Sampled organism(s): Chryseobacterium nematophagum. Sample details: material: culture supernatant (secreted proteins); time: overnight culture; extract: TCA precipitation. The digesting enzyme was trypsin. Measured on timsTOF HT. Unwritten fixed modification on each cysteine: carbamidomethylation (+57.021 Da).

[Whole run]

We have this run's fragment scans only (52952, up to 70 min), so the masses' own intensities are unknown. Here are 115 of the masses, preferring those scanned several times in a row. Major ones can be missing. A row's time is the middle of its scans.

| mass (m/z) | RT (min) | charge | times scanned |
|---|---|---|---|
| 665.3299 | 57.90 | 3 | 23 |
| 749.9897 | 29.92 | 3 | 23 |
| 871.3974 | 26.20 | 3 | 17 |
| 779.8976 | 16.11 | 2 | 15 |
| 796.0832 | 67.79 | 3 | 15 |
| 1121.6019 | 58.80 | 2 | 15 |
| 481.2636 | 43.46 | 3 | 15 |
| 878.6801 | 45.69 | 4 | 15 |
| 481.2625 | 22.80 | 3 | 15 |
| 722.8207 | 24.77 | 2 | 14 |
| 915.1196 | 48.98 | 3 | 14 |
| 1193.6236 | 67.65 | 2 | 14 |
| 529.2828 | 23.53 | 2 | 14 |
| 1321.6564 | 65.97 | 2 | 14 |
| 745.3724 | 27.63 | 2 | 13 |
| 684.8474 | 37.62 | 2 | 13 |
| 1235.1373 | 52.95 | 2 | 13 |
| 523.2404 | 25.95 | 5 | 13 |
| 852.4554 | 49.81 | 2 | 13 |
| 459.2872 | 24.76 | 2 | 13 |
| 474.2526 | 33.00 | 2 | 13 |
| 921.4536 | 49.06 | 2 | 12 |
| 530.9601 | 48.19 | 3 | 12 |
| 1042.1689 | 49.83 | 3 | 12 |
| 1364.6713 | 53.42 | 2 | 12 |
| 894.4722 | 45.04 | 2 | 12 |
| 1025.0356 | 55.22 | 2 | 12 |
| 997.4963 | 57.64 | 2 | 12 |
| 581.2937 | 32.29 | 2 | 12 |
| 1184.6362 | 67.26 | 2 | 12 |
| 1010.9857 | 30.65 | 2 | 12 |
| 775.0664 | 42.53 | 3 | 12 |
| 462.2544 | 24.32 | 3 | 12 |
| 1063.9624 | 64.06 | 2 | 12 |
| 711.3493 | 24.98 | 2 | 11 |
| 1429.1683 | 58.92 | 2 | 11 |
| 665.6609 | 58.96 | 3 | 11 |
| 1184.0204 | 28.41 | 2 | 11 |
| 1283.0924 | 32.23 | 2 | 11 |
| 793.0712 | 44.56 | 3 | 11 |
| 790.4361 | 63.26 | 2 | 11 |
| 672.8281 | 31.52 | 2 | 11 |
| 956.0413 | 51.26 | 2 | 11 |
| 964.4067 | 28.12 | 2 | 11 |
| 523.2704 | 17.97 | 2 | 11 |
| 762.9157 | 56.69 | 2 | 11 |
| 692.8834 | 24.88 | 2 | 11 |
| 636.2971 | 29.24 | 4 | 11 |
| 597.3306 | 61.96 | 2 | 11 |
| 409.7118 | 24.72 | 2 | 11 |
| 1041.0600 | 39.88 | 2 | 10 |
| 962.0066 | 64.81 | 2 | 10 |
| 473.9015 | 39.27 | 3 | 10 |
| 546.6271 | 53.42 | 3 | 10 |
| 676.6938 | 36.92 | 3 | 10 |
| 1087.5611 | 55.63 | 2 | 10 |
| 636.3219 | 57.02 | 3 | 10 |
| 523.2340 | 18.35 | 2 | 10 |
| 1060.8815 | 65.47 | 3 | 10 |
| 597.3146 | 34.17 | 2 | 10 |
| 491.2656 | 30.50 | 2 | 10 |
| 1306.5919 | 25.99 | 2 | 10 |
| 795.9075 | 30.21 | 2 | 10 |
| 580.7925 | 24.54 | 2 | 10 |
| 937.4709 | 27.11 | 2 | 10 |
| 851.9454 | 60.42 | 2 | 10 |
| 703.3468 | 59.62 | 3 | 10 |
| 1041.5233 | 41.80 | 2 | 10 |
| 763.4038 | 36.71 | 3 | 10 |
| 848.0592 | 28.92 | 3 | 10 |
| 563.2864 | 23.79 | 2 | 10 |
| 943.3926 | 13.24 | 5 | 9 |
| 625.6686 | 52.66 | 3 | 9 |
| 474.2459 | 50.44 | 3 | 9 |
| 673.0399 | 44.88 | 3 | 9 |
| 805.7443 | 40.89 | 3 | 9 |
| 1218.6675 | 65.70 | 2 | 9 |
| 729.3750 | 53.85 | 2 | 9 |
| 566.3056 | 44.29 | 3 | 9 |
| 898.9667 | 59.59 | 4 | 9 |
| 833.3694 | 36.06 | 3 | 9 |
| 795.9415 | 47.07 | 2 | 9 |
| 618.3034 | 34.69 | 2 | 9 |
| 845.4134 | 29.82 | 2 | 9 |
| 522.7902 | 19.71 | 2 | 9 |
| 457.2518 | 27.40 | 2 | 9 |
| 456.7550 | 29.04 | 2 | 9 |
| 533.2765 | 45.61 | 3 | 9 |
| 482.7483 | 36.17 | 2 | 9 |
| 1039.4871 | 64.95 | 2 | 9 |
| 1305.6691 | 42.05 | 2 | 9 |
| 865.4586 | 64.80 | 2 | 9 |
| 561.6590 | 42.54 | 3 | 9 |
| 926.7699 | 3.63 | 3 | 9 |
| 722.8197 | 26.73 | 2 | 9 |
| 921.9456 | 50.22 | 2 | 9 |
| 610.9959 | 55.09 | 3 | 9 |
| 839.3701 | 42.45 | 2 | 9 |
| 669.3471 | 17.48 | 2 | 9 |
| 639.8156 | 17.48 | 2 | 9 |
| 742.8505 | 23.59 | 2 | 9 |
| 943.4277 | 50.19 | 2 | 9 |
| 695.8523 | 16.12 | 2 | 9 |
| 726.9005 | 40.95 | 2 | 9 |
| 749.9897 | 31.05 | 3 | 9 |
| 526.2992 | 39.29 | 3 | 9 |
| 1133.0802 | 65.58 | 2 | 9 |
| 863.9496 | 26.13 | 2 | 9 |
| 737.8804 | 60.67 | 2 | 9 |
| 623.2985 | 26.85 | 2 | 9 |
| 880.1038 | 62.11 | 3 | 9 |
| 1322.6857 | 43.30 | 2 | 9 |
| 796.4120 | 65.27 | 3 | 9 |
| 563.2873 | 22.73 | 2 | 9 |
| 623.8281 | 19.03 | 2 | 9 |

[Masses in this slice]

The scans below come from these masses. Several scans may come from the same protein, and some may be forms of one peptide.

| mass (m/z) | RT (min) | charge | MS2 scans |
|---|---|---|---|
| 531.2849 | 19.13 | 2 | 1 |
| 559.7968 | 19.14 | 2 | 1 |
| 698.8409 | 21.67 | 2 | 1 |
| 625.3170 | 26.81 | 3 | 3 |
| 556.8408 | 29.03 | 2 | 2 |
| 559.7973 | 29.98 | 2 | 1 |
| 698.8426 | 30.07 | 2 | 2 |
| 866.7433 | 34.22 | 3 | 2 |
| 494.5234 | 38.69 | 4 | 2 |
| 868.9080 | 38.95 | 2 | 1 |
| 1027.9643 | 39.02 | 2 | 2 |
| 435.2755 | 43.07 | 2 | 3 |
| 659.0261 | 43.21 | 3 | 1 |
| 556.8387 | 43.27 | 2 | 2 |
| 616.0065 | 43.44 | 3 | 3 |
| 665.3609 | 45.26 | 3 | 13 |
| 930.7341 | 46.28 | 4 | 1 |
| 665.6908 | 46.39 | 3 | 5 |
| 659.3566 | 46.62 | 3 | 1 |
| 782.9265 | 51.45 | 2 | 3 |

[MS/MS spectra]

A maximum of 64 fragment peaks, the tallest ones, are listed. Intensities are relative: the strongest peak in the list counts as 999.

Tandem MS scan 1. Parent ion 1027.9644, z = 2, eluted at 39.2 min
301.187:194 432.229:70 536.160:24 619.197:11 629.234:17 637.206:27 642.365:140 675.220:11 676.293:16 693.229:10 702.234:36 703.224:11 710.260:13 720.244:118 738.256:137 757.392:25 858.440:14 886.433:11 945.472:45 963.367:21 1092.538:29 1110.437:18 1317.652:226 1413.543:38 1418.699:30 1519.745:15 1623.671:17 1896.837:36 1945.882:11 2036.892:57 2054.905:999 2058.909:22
Leading candidate: ASCGCTTPQFSTDPIMPGK
Probability correct: 99%
From: DUF1573 domain-containing protein (D1632_06425, A0A3M7LBB2)
Explained peaks: 2054.905 (parent); 1317.652 (y12); 301.187 (y3); 642.365 (y6); 738.256 (b7); 720.244 (b7-18); 432.229 (y4); 945.472 (y9); 1413.543 (b13); 1896.837 (y17); 1418.699 (y13); 1092.538 (y10); 637.206 (b6); 757.392 (y7); 536.160 (b5); 963.367 (b9); 1110.437 (b10); 1623.671 (b15); 676.293 (internal PQFSTD); 1519.745 (y14); 858.440 (y8); 710.260 (a7); 619.197 (b6-18)

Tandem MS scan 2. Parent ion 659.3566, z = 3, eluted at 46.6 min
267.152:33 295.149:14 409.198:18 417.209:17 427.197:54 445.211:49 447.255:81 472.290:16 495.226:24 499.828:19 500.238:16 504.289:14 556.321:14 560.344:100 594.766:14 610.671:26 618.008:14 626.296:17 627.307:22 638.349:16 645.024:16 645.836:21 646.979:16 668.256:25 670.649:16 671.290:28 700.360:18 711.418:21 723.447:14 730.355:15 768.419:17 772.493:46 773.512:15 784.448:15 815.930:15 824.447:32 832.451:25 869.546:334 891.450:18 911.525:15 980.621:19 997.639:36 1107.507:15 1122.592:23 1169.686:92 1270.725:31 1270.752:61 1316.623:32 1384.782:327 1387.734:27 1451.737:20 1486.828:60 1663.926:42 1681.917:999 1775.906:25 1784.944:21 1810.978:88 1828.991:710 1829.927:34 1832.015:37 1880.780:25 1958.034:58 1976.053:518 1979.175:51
Leading candidate: FFN(-17.03)VTNTGDKPLVLSNVK
Probability correct: 50%
Could also be: FFNVTN(-17.03)TGDKPLVLSNVK, 15%
Positional isomers that this scan does not fully resolve.
From: DUF1573 domain-containing protein (D1632_06425, A0A3M7LBB2), if the peptide is right
Explained peaks (first sequence): 1681.917 (y16); 1828.991 (y17); 1976.053 (parent); 869.546 (y8); 1384.782 (y13); 560.344 (y5); 1169.686 (y11); 1810.978 (y17-18); 447.255 (y4); 445.211 (internal FN(-17.03)VT); 772.493 (y7); 1663.926 (y16-18); 997.639 (y9); 1829.927 (b17); 267.152 (a2); 1270.725 (y12); 832.451 (y16-18^2); 980.621 (y9-17); 700.360 (b13-17^2); 784.448 (y15-17^2); 1107.507 (b10); 295.149 (b2)

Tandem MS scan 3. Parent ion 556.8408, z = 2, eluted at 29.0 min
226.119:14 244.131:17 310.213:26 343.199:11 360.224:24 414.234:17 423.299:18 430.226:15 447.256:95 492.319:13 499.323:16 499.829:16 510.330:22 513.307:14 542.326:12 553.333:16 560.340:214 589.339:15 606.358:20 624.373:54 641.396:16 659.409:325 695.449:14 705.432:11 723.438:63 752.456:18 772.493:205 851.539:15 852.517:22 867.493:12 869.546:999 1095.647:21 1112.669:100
Leading candidate: DKPLVLSNVK
Probability correct: 99%
From: DUF1573 domain-containing protein (D1632_06425, A0A3M7LBB2)
Explained peaks: 869.546 (y8); 659.409 (y6); 560.340 (y5); 772.493 (y7); 1112.669 (parent); 447.256 (y4); 624.373 (internal PLVLSN); 310.213 (internal PLV); 360.224 (y3); 510.330 (internal PLVLS); 852.517 (y8-17); 423.299 (internal PLVL); 244.131 (b2); 414.234 (internal VLSN); 641.396 (y6-18); 499.829 (y9^2 isotope); 553.333 (b5); 499.323 (y9^2); 851.539 (y8-18); 430.226 (y4-17); 226.119 (b2-18); 542.326 (y5-18); 867.493 (b8); 343.199 (y3-17)

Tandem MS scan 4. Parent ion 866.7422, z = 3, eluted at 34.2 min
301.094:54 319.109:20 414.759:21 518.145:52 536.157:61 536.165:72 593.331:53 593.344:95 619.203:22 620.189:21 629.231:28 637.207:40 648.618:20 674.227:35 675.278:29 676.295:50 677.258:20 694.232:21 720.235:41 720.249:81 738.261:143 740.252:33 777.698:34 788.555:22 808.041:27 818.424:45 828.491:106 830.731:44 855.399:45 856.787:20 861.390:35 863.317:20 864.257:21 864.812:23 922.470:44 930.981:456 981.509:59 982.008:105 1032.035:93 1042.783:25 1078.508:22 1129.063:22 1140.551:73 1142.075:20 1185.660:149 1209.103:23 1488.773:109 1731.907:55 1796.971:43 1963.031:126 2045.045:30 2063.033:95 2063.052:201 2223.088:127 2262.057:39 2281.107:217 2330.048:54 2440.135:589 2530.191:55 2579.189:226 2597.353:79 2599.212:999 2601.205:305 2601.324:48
Against scan 1, the neutral mass is about 543.29 Da heavier. Recurring here: scan 1's b5, b6 and b7. Shifted by that mass: that scan's y6 to 1185.660 (y11 here), y9 to 1488.773 (y14 here), y14 to 2063.052 (y19 here), y17 to 2440.135 (y22 here).
Leading candidate: ASCGCTTPQFSTDPIM(+15.99)PGKSAQIK
Probability correct: 90%
From: DUF1573 domain-containing protein (D1632_06425, A0A3M7LBB2)
Explained peaks: 2440.135 (y22); 930.981 (y17^2); 2063.052 (y19); 1185.660 (y11); 738.261 (b7); 2223.088 (y20); 1488.773 (y14); 828.491 (y8); 982.008 (y18^2 isotope); 1032.035 (y19^2); 720.249 (b7-18); 1140.551 (y21^2); 536.157 (b5); 981.509 (y18^2); 301.094 (b3-18); 593.331 (y11^2); 518.145 (b5-18); 676.295 (internal PQFSTD); 818.424 (y15^2); 922.470 (y17-17^2); 637.207 (b6); 2262.057 (y21-18); 2045.045 (y19-18); 619.203 (b6-18); 414.759 (y8^2); 319.109 (b3)

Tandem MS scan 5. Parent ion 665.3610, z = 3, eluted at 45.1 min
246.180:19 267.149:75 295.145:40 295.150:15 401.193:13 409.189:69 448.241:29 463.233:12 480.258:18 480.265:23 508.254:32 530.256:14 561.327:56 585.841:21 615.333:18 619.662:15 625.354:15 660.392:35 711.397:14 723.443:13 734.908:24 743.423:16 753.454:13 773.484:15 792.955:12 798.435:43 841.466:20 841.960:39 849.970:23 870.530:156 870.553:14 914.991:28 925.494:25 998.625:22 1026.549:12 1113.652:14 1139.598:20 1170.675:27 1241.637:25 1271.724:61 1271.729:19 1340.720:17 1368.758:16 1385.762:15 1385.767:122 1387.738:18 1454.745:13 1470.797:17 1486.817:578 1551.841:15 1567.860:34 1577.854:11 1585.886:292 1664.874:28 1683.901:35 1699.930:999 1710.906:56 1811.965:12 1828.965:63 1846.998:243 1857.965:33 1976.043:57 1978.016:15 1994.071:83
Leading candidate: FFNVTNTGDKPLVLSN(+0.98)VK
Probability correct: 95%
From: DUF1573 domain-containing protein (D1632_06425, A0A3M7LBB2)
Explained peaks: 1699.930 (y16); 1486.817 (y14); 1585.886 (y15); 1846.998 (y17); 870.530 (y8); 1994.071 (parent); 267.149 (a2); 409.189 (b3); 1828.965 (y17-18); 1271.724 (y12); 561.327 (y5); 295.145 (b2); 841.960 (y16-17^2); 660.392 (y6); 1567.860 (y15-18); 508.254 (b4); 448.241 (y4); 914.991 (y17-18^2); 1170.675 (y11); 734.908 (y14-18^2); 998.625 (y9); 585.841 (y11^2); 841.466 (y16-18^2); 246.180 (y2); 480.258 (a4); 773.484 (y7); 1385.762 (y13); 625.354 (internal PLVLSN(+0.98)); 1113.652 (y10)

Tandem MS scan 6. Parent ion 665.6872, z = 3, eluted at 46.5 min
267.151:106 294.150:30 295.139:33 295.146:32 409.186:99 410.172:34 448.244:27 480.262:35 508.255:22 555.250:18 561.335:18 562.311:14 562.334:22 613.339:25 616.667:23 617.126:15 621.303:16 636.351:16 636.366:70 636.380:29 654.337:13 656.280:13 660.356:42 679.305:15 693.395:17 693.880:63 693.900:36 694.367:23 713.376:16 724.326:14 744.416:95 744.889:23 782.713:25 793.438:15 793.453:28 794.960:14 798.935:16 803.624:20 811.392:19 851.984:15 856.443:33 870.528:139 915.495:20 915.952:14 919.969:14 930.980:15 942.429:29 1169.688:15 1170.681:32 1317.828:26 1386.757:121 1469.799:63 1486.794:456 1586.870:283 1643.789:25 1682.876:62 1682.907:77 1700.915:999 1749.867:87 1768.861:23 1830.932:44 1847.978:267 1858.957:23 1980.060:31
Compared with scan 5, the neutral mass is about 0.98 Da heavier. Recurring here: scan 5's b2, b3, b4, y4, y5, y8 and y11. Shifted by that mass: scan 5's y13 to 1386.757, y15 to 1586.870, y16 to 1700.915, y17 to 1847.978.
Leading candidate: FFNVTN(+0.98)TGDKPLVLSN(+0.98)VK
Probability correct: 99%
From: DUF1573 domain-containing protein (D1632_06425, A0A3M7LBB2)
Explained peaks: 1700.915 (y16); 1586.870 (y15); 1847.978 (y17); 870.528 (y8); 1386.757 (y13); 267.151 (a2); 409.186 (b3); 744.416 (y14^2); 1749.867 (b16); 1682.907 (y16-18); 636.366 (y12^2); 693.880 (y13^2); 1469.799 (y14-18); 1830.932 (b17-18); 480.262 (a4); 1170.681 (y11); 295.146 (b2); 448.244 (y4); 616.667 (y17^3); 508.255 (b4); 915.495 (y17-18^2); 561.335 (y5); 724.326 (b6)

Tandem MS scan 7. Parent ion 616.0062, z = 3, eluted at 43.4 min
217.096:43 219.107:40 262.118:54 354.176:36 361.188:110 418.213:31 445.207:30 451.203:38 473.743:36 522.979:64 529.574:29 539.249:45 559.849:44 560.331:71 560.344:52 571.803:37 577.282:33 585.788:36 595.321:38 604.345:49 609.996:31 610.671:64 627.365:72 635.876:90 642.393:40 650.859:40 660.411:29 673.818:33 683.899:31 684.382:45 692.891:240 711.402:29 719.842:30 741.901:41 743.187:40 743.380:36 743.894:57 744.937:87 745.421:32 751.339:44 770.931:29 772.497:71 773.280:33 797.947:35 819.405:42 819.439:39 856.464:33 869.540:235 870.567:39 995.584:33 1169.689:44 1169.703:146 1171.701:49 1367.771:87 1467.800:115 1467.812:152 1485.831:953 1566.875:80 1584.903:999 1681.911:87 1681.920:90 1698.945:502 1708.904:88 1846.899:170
Against scan 3, the neutral mass is about 733.33 Da heavier. Recurring here: scan 3's y5, y7 and y8.
Leading candidate: FNVTNTGDKPLVLSNVK
Probability correct: 99%
From: DUF1573 domain-containing protein (D1632_06425, A0A3M7LBB2)
Explained peaks: 1584.903 (y15); 1485.831 (y14); 1698.945 (y16); 692.891 (y13^2); 869.540 (y8); 1467.812 (y14-18); 361.188 (b3); 635.876 (y12^2); 1681.911 (b16-18); 1367.771 (y13-17); 1566.875 (y15-18); 627.365 (y12-17^2); 772.497 (y7); 743.894 (b14^2); 262.118 (b2); 560.344 (y5); 684.382 (y13-17^2); 1169.689 (y11); 642.393 (y6-17); 585.788 (b11-17^2); 609.996 (parent-18^3); 683.899 (y13-18^2); 445.207 (b4-17)

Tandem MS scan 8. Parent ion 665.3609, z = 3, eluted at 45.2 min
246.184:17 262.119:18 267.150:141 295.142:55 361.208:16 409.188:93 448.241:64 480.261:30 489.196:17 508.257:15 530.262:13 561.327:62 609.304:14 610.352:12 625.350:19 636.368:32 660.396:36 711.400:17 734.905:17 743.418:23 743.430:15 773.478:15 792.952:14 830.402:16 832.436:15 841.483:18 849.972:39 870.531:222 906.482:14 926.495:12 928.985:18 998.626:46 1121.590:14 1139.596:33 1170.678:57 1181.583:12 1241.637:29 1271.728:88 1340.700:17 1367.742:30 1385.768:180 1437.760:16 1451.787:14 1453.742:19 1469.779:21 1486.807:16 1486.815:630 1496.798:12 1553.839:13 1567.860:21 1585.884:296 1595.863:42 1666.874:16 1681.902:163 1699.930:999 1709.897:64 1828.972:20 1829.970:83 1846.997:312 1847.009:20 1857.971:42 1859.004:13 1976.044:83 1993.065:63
The same precursor as scan 5 and at about the same time. Recurring here: scan 5's y9, y11, y12, y13, y14, y15, y16 and y17.
Leading candidate: FFNVTNTGDKPLVLSN(+0.98)VK
Probability correct: 98%
From: DUF1573 domain-containing protein (D1632_06425, A0A3M7LBB2)
Explained peaks: 1699.930 (y16); 1486.815 (y14); 1846.997 (y17); 1585.884 (y15); 870.531 (y8); 1385.768 (y13); 267.150 (a2); 409.188 (b3); 1271.728 (y12); 448.241 (y4); 561.327 (y5); 1170.678 (y11); 295.142 (b2); 998.626 (y9); 660.396 (y6); 636.368 (y12^2); 480.261 (a4); 1469.779 (y14-17); 1828.972 (y17-18); 262.119 (internal FN); 734.905 (y14-18^2); 246.184 (y2); 361.208 (y3); 773.478 (y7); 508.257 (b4); 609.304 (b5)

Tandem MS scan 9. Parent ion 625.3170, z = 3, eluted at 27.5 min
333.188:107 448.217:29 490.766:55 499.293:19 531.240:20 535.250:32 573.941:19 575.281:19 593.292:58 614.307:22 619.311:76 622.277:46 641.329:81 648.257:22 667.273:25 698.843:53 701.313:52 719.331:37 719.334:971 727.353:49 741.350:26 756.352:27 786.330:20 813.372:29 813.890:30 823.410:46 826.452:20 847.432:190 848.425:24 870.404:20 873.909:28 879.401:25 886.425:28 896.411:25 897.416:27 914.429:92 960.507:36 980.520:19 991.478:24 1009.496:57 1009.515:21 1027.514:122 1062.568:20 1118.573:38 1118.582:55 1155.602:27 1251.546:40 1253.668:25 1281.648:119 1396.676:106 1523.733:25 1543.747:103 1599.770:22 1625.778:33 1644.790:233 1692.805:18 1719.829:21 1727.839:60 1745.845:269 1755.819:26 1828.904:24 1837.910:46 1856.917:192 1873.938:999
Leading candidate: KTTFDYGTIKPSSDGTR
Probability correct: 99%
From: DUF1573 domain-containing protein (D1632_06425, A0A3M7LBB2)
Explained peaks: 1873.938 (parent); 1745.845 (y16); 1644.790 (y15); 847.432 (y8); 1027.514 (b9); 1281.648 (y12); 333.188 (y3); 1396.676 (y13); 1543.747 (y14); 914.429 (b8); 641.329 (y12^2); 619.311 (parent-18^3); 1727.839 (y16-18); 593.292 (b5); 1009.496 (b9-18); 1118.582 (y11); 698.843 (y13^2); 622.277 (y6); 719.331 (y7); 960.507 (y9); 535.250 (y5); 813.890 (y15-18^2); 448.217 (y4); 813.372 (b7); 756.352 (b6); 897.416 (b8-18 isotope); 1155.602 (b10); 896.411 (b8-18); 1523.733 (b14-18); 575.281 (b5-18)

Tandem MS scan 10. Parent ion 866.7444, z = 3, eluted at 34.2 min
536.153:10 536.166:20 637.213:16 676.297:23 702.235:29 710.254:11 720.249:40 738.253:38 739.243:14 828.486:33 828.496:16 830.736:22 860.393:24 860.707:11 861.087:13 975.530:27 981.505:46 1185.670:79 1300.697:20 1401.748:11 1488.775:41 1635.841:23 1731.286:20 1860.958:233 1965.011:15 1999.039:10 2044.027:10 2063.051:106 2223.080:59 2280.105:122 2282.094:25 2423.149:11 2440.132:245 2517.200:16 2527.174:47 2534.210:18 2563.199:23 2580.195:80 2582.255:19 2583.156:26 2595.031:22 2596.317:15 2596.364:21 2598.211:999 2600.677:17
Same precursor as scan 4 and at about the same time. Shared peaks include scan 4's b7, y8, y11, y14, y18^2, y19, y20 and y22.
Leading candidate: ASCGCTTPQFSTDPIM(+15.99)PGKSAQIK
Probability correct: 99%
From: DUF1573 domain-containing protein (D1632_06425, A0A3M7LBB2)
Explained peaks: 2598.211 (parent); 2440.132 (y22); 1860.958 (y17); 2280.105 (y21); 2063.051 (y19); 1185.670 (y11); 2223.080 (y20); 2527.174 (y23); 981.505 (y18^2); 1488.775 (y14); 720.249 (b7-18); 738.253 (b7); 975.530 (y9); 676.297 (internal PQFSTD); 1635.841 (y15); 1300.697 (y12); 828.496 (y8); 637.213 (b6); 1401.748 (y13)

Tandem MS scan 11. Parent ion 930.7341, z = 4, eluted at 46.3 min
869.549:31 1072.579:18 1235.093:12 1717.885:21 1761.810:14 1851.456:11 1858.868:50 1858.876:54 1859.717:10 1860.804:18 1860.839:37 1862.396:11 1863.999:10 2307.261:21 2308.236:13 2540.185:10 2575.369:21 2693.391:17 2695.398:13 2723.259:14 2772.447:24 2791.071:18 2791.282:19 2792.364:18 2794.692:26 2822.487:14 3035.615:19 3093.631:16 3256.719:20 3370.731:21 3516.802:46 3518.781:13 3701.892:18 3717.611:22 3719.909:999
Leading candidate: TTFDYGTIKPSSDGTRFFNVTNTGDKPLVLSNVK
Probability correct: 60%
From: DUF1573 domain-containing protein (D1632_06425, A0A3M7LBB2), if the peptide is right
Explained peaks: 3719.909 (parent); 869.549 (y8); 2307.261 (y21); 3370.731 (y31); 3035.615 (y28); 2693.391 (y25); 2723.259 (b25)

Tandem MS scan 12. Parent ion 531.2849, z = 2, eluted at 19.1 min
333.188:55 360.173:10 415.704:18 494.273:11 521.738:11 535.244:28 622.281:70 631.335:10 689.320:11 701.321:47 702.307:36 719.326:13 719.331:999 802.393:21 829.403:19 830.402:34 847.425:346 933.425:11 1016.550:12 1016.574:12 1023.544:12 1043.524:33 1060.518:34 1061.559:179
Against scan 9, this peptide measures about 812.37 Da lighter. Recurring here: that scan's y3, y5, y6, y7 and y8.
Leading candidate: TIKPSSDGTR
Probability correct: 99%
From: DUF1573 domain-containing protein (D1632_06425, A0A3M7LBB2)
Explained peaks: 719.331 (y7); 847.425 (y8); 1061.559 (parent); 622.281 (y6); 333.188 (y3); 701.321 (y7-18); 702.307 (y7-17); 830.402 (y8-17); 535.244 (y5); 829.403 (y8-18); 415.704 (y8-17^2); 360.173 (y7^2)

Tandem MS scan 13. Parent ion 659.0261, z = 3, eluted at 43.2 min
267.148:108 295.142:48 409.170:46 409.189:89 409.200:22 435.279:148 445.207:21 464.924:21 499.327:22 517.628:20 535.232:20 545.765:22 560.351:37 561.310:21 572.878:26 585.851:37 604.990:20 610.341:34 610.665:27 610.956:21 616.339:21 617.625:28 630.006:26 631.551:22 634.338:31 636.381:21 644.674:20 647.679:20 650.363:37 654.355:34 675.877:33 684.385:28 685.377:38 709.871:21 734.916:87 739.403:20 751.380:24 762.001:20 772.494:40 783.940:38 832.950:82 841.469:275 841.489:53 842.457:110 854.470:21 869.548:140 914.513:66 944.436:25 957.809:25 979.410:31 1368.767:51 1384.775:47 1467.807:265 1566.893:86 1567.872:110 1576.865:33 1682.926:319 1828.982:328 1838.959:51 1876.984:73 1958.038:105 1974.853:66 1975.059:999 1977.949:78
Compared with scan 8, the neutral mass is about 19.00 Da lighter. Shared peaks include that scan's b2 and b3. Moved by the same mass: that scan's y14 to 1467.807, y15 to 1566.893.
Leading candidate: FFNVT(-18.01)NTGDKPLVLSNVK
Probability correct: 70%
Could also be: FFNVTNT(-18.01)GDKPLVLSNVK, 15%; FFNVTNTGD(-18.01)KPLVLSNVK, 5%
Positional isomers that this scan does not fully resolve.
From: DUF1573 domain-containing protein (D1632_06425, A0A3M7LBB2)
Explained peaks (first sequence): 1828.982 (b17); 1467.807 (y14); 435.279 (y8^2); 869.548 (y8); 267.148 (a2); 409.189 (b3); 1566.893 (y15); 914.513 (y17^2); 295.142 (b2); 1384.775 (y13); 772.494 (y7); 783.940 (y15^2); 560.351 (y5); 684.385 (y13-17^2); 499.327 (y9^2)

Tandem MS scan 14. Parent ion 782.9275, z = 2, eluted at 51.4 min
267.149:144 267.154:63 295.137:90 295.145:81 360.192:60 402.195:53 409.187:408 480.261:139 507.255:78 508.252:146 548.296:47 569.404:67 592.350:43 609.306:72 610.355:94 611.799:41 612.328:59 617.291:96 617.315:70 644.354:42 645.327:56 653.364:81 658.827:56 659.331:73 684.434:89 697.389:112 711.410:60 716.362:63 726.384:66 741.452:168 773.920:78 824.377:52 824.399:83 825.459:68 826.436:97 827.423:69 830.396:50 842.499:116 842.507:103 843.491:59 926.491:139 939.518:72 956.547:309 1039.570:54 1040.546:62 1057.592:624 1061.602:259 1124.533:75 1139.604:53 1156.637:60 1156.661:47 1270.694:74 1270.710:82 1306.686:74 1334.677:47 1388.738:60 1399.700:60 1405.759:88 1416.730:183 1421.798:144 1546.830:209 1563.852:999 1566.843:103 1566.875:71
Relative to scan 8, the neutral mass is about 429.22 Da lighter. Shared peaks include that scan's b2, b3, b4 and b5. Shifted by that mass: scan 8's y9 to 569.404 (y5 here), y11 to 741.452 (y7 here), y12 to 842.499 (y8 here), y13 to 956.547 (y9 here), y14 to 1057.592 (y10 here).
Leading candidate: FFNVTNTGDKPLVL
Probability correct: 99%
From: DUF1573 domain-containing protein (D1632_06425, A0A3M7LBB2)
Explained peaks: 1057.592 (y10); 409.187 (b3); 956.547 (y9); 1416.730 (b13-17); 741.452 (y7); 508.252 (b4); 267.149 (a2); 480.261 (a4); 842.499 (y8); 684.434 (y6); 824.399 (b7); 295.145 (b2); 773.920 (parent-18^2); 1124.533 (b10); 1270.694 (y12); 1306.686 (a12); 659.331 (b12-17^2); 939.518 (y9-17); 609.306 (b5); 569.404 (y5); 1039.570 (y10-18); 1334.677 (b12); 1156.661 (y11)

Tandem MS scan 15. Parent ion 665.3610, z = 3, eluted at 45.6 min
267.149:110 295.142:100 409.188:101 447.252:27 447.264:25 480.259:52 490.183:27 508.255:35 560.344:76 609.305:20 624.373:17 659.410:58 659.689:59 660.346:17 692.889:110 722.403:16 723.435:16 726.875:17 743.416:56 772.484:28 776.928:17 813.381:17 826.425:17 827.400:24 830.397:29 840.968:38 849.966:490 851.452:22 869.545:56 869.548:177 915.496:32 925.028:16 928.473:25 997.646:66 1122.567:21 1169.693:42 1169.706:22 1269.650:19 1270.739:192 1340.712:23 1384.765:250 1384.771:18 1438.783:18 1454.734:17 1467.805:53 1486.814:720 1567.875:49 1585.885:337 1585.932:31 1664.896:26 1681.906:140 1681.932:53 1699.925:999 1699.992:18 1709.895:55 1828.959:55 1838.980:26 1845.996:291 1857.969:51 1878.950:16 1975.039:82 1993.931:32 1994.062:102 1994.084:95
Leading candidate: FFNVTNTGDKPLVLSNVK selected as M+1
Probability correct: 90%
From: DUF1573 domain-containing protein (D1632_06425, A0A3M7LBB2)
Explained peaks: 849.966 (y16^2); 1845.996 (y17); 1270.739 (y12); 1681.906 (y16-17); 692.889 (y13^2); 267.149 (a2); 409.188 (b3); 295.142 (b2); 560.344 (y5); 997.646 (y9); 659.410 (y6); 743.416 (y14^2); 869.545 (y8); 1828.959 (b17-18); 1467.805 (y14-18); 480.259 (a4); 1567.875 (y15-17); 1169.693 (y11); 840.968 (y16-18^2); 508.255 (b4); 772.484 (y7); 447.252 (y4); 609.305 (b5); 1384.771 (y13); 624.373 (internal PLVLSN)

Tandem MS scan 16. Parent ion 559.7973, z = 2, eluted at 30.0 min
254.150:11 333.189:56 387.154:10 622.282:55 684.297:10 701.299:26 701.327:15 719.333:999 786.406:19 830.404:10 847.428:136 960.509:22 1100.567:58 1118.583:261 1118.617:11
Relative to scan 12, this peptide measures about 57.02 Da heavier. Recurring here: scan 12's y3, y6, y7 and y8.
Leading candidate: GTIKPSSDGTR
Probability correct: 99%
From: DUF1573 domain-containing protein (D1632_06425, A0A3M7LBB2)
Explained peaks: 719.333 (y7); 1118.583 (parent); 847.428 (y8); 333.189 (y3); 622.282 (y6); 960.509 (y9); 786.406 (b8); 701.327 (y7-18); 254.150 (b3-18); 830.404 (y8-17); 387.154 (internal PSSD)

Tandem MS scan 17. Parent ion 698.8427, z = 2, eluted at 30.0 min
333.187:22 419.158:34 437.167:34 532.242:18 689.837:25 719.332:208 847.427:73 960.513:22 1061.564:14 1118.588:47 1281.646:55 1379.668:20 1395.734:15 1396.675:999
Compared with scan 16, the neutral mass is about 278.09 Da heavier. The peaks in common include that scan's y3, y7, y8 and y9.
Leading candidate: DYGTIKPSSDGTR
Probability correct: 99%
From: DUF1573 domain-containing protein (D1632_06425, A0A3M7LBB2)
Explained peaks: 1396.675 (parent); 719.332 (y7); 847.427 (y8); 1281.646 (y12); 1118.588 (y11); 419.158 (b4-18); 437.167 (b4); 689.837 (parent-18^2); 960.513 (y9); 333.187 (y3); 532.242 (b5-18); 1061.564 (y10)

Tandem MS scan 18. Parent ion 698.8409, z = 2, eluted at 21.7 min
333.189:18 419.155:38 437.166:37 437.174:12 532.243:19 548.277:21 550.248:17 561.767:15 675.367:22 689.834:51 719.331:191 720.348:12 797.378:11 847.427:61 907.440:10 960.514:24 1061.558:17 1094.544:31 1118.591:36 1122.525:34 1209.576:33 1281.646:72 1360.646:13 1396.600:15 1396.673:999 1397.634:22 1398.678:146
Same precursor as scan 17, but 8 min earlier. The peaks in common include that scan's b4, y3, y7, y8, y9, y10, y11 and y12.
Leading candidate: DYGTIKPSSDGTR
Probability correct: 99%
From: DUF1573 domain-containing protein (D1632_06425, A0A3M7LBB2)
Explained peaks: 1396.673 (parent); 719.331 (y7); 1281.646 (y12); 847.427 (y8); 689.834 (parent-18^2); 419.155 (b4-18); 437.166 (b4); 1118.591 (y11); 960.514 (y9); 532.243 (b5-18); 333.189 (y3); 1061.558 (y10); 550.248 (b5)

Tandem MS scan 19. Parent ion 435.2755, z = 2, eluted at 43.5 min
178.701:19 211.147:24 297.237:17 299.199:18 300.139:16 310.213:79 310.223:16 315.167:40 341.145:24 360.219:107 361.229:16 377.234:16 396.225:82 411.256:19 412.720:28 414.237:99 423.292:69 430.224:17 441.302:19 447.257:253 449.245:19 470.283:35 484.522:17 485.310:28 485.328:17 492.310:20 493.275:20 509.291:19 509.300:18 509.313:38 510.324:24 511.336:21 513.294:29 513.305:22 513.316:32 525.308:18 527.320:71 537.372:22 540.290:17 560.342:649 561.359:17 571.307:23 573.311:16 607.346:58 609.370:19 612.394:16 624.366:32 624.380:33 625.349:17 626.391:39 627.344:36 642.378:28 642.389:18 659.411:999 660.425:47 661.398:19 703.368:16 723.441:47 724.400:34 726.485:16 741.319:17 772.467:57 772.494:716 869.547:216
Relative to scan 3, this peptide measures about 243.13 Da lighter. Shared peaks include that scan's y4, y5, y6 and y7. Moved by the same mass: scan 3's b8 to 624.366 (b6 here).
Leading candidate: PLVLSNVK
Probability correct: 99%
From: DUF1573 domain-containing protein (D1632_06425, A0A3M7LBB2)
Explained peaks: 659.411 (y6); 772.494 (y7); 560.342 (y5); 447.257 (y4); 869.547 (parent); 414.237 (internal VLSN); 310.213 (b3); 423.292 (b4); 607.346 (b6-17); 723.441 (b7); 315.167 (internal LSN); 624.366 (b6); 642.378 (y6-17); 211.147 (b2); 510.324 (b5)

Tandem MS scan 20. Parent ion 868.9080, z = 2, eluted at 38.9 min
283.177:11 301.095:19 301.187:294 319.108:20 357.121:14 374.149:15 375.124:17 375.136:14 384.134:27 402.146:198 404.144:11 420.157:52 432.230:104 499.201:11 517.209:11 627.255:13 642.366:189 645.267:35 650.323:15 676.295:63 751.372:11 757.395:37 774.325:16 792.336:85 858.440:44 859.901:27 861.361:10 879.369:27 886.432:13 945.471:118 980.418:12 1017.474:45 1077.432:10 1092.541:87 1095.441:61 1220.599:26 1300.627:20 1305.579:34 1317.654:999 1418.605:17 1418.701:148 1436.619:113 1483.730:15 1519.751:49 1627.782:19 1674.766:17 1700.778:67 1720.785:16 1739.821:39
Against scan 1, this peptide measures about 318.11 Da lighter. Shared peaks include scan 1's y6, y7, y8, y9, y10, y12, y13 and y14. Shifted by that mass: scan 1's b9 to 645.267 (b6 here), b10 to 792.336 (b7 here), b13 to 1095.441 (b10 here), b15 to 1305.579 (b12 here).
Leading candidate: GCTTPQFSTDPIMPGK
Probability correct: 99%
From: DUF1573 domain-containing protein (D1632_06425, A0A3M7LBB2)
Explained peaks: 1317.654 (y12); 301.187 (y3); 402.146 (b4-18); 642.366 (y6); 1418.701 (y13); 945.471 (y9); 1436.619 (b13); 432.230 (y4); 1092.541 (y10); 792.336 (b7); 676.295 (internal PQFSTD); 1095.441 (b10); 420.157 (b4); 1519.751 (y14); 858.440 (y8); 757.395 (y7); 645.267 (b6); 1305.579 (b12); 879.369 (b8); 859.901 (parent-18^2); 1220.599 (y11); 1300.627 (y12-17); 319.108 (b3); 301.095 (b3-18); 1418.605 (b13-18); 774.325 (b7-18); 650.323 (y12-18^2); 627.255 (b6-18); 980.418 (b9); 283.177 (y3-18); 499.201 (b5-18); 751.372 (y14-18^2); 517.209 (b5); 861.361 (b8-18); 1077.432 (b10-18)

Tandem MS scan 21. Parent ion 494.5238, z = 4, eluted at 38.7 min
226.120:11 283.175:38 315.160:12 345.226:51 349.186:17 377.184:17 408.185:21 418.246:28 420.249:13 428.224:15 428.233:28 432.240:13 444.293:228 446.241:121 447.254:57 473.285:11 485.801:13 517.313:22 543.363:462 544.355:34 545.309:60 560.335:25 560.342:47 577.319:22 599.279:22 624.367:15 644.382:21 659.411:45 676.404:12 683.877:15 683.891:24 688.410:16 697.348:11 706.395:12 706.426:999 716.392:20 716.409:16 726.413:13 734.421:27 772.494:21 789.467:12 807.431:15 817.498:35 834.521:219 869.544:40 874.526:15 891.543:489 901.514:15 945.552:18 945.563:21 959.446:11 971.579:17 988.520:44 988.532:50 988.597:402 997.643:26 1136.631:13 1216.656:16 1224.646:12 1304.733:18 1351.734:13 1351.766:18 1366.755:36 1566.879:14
Leading candidate: FFNVTNT(-18.01)GDKPLVLSNVK
Probability correct: 25%
Could also be: FFNVTNTGD(-18.01)KPLVLSNVK, 15%
Positional isomers that this scan does not fully resolve.
From: DUF1573 domain-containing protein (D1632_06425, A0A3M7LBB2), if the peptide is right
Explained peaks (first sequence): 447.254 (y4); 560.342 (y5); 659.411 (y6); 869.544 (y8); 1366.755 (y13); 418.246 (y12^3); 734.421 (y14^2); 997.643 (y9); 683.891 (y13^2); 772.494 (y7); 1566.879 (y15)

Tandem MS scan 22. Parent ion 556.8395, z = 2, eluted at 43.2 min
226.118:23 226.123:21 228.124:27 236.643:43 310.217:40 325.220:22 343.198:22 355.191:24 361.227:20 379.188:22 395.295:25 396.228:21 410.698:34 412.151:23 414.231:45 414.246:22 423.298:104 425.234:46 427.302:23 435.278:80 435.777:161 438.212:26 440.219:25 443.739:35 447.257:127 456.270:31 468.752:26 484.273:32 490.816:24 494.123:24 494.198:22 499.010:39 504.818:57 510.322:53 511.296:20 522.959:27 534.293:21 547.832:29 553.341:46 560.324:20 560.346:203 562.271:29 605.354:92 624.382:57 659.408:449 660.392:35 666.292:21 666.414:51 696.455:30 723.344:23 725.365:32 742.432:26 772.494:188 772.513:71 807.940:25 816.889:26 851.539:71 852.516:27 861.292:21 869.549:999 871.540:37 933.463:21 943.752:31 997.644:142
The same precursor as scan 3, but 14 min later. The peaks in common include scan 3's b5, y4, y5, y6, y7 and y8.
Leading candidate: DKPLVLSNVK
Probability correct: 99%
From: DUF1573 domain-containing protein (D1632_06425, A0A3M7LBB2)
Explained peaks: 869.549 (y8); 659.408 (y6); 560.346 (y5); 772.494 (y7); 997.644 (y9); 447.257 (y4); 423.298 (internal PLVL); 435.278 (y8^2); 851.539 (y8-18); 666.414 (b6); 553.341 (b5); 547.832 (parent-18^2); 852.516 (y8-17); 490.816 (y9-17^2); 226.118 (b2-18); 343.198 (y3-17)

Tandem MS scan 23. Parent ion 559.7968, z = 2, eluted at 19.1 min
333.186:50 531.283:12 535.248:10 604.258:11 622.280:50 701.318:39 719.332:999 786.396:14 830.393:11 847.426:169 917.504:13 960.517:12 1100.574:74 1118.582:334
The same precursor as scan 16, but 11 min earlier. Shared peaks include scan 16's b8, y3, y6, y7, y8 and y9.
Leading candidate: GTIKPSSDGTR
Probability correct: 99%
From: DUF1573 domain-containing protein (D1632_06425, A0A3M7LBB2)
Explained peaks: 719.332 (y7); 1118.582 (parent); 847.426 (y8); 622.280 (y6); 333.186 (y3); 701.318 (y7-18); 786.396 (b8); 960.517 (y9); 531.283 (y10^2); 830.393 (y8-17); 535.248 (y5)

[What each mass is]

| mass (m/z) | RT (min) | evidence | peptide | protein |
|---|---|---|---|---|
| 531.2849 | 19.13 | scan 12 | TIKPSSDGTR | DUF1573 domain-containing protein (A0A3M7LBB2) |
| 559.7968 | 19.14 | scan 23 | GTIKPSSDGTR | DUF1573 domain-containing protein (A0A3M7LBB2) |
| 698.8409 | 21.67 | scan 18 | DYGTIKPSSDGTR | DUF1573 domain-containing protein (A0A3M7LBB2) |
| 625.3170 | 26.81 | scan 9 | KTTFDYGTIKPSSDGTR | DUF1573 domain-containing protein (A0A3M7LBB2) |
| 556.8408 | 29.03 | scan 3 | DKPLVLSNVK | DUF1573 domain-containing protein (A0A3M7LBB2) |
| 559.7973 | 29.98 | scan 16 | GTIKPSSDGTR | DUF1573 domain-containing protein (A0A3M7LBB2) |
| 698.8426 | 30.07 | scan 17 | DYGTIKPSSDGTR | DUF1573 domain-containing protein (A0A3M7LBB2) |
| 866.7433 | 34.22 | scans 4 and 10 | ASCGCTTPQFSTDPIM(+15.99)PGKSAQIK | DUF1573 domain-containing protein (A0A3M7LBB2) |
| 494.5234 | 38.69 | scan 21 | FFNVTNT(-18.01)GDKPLVLSNVK (only a guess) | DUF1573 domain-containing protein (A0A3M7LBB2), if the peptide is right |
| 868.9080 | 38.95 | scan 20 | GCTTPQFSTDPIMPGK | DUF1573 domain-containing protein (A0A3M7LBB2) |
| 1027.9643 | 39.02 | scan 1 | ASCGCTTPQFSTDPIMPGK | DUF1573 domain-containing protein (A0A3M7LBB2) |
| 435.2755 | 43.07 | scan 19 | PLVLSNVK | DUF1573 domain-containing protein (A0A3M7LBB2) |
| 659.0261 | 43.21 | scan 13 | FFNVT(-18.01)NTGDKPLVLSNVK (site uncertain) | DUF1573 domain-containing protein (A0A3M7LBB2) |
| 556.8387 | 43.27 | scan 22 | DKPLVLSNVK | DUF1573 domain-containing protein (A0A3M7LBB2) |
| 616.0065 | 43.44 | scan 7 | FNVTNTGDKPLVLSNVK | DUF1573 domain-containing protein (A0A3M7LBB2) |
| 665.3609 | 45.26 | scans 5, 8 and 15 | FFNVTNTGDKPLVLSN(+0.98)VK | DUF1573 domain-containing protein (A0A3M7LBB2) |
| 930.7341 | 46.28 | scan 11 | TTFDYGTIKPSSDGTRFFNVTNTGDKPLVLSNVK (uncertain) | DUF1573 domain-containing protein (A0A3M7LBB2), if the peptide is right |
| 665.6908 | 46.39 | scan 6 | FFNVTN(+0.98)TGDKPLVLSN(+0.98)VK | DUF1573 domain-containing protein (A0A3M7LBB2) |
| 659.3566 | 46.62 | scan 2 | FFN(-17.03)VTNTGDKPLVLSNVK (uncertain) | DUF1573 domain-containing protein (A0A3M7LBB2), if the peptide is right |
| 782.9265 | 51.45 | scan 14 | FFNVTNTGDKPLVL | DUF1573 domain-containing protein (A0A3M7LBB2) |

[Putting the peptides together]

- Scans 1, 3, 4, 5, 6, 7, 8, 9, 10, 12, 13, 14, 15, 16, 17, 18, 19, 20, 22 and 23: 12 peptides of DUF1573 domain-containing protein (D1632_06425, A0A3M7LBB2). These scans cover residues 26-84 of its 149 residues. Scans 2, 11 and 21 may belong here too.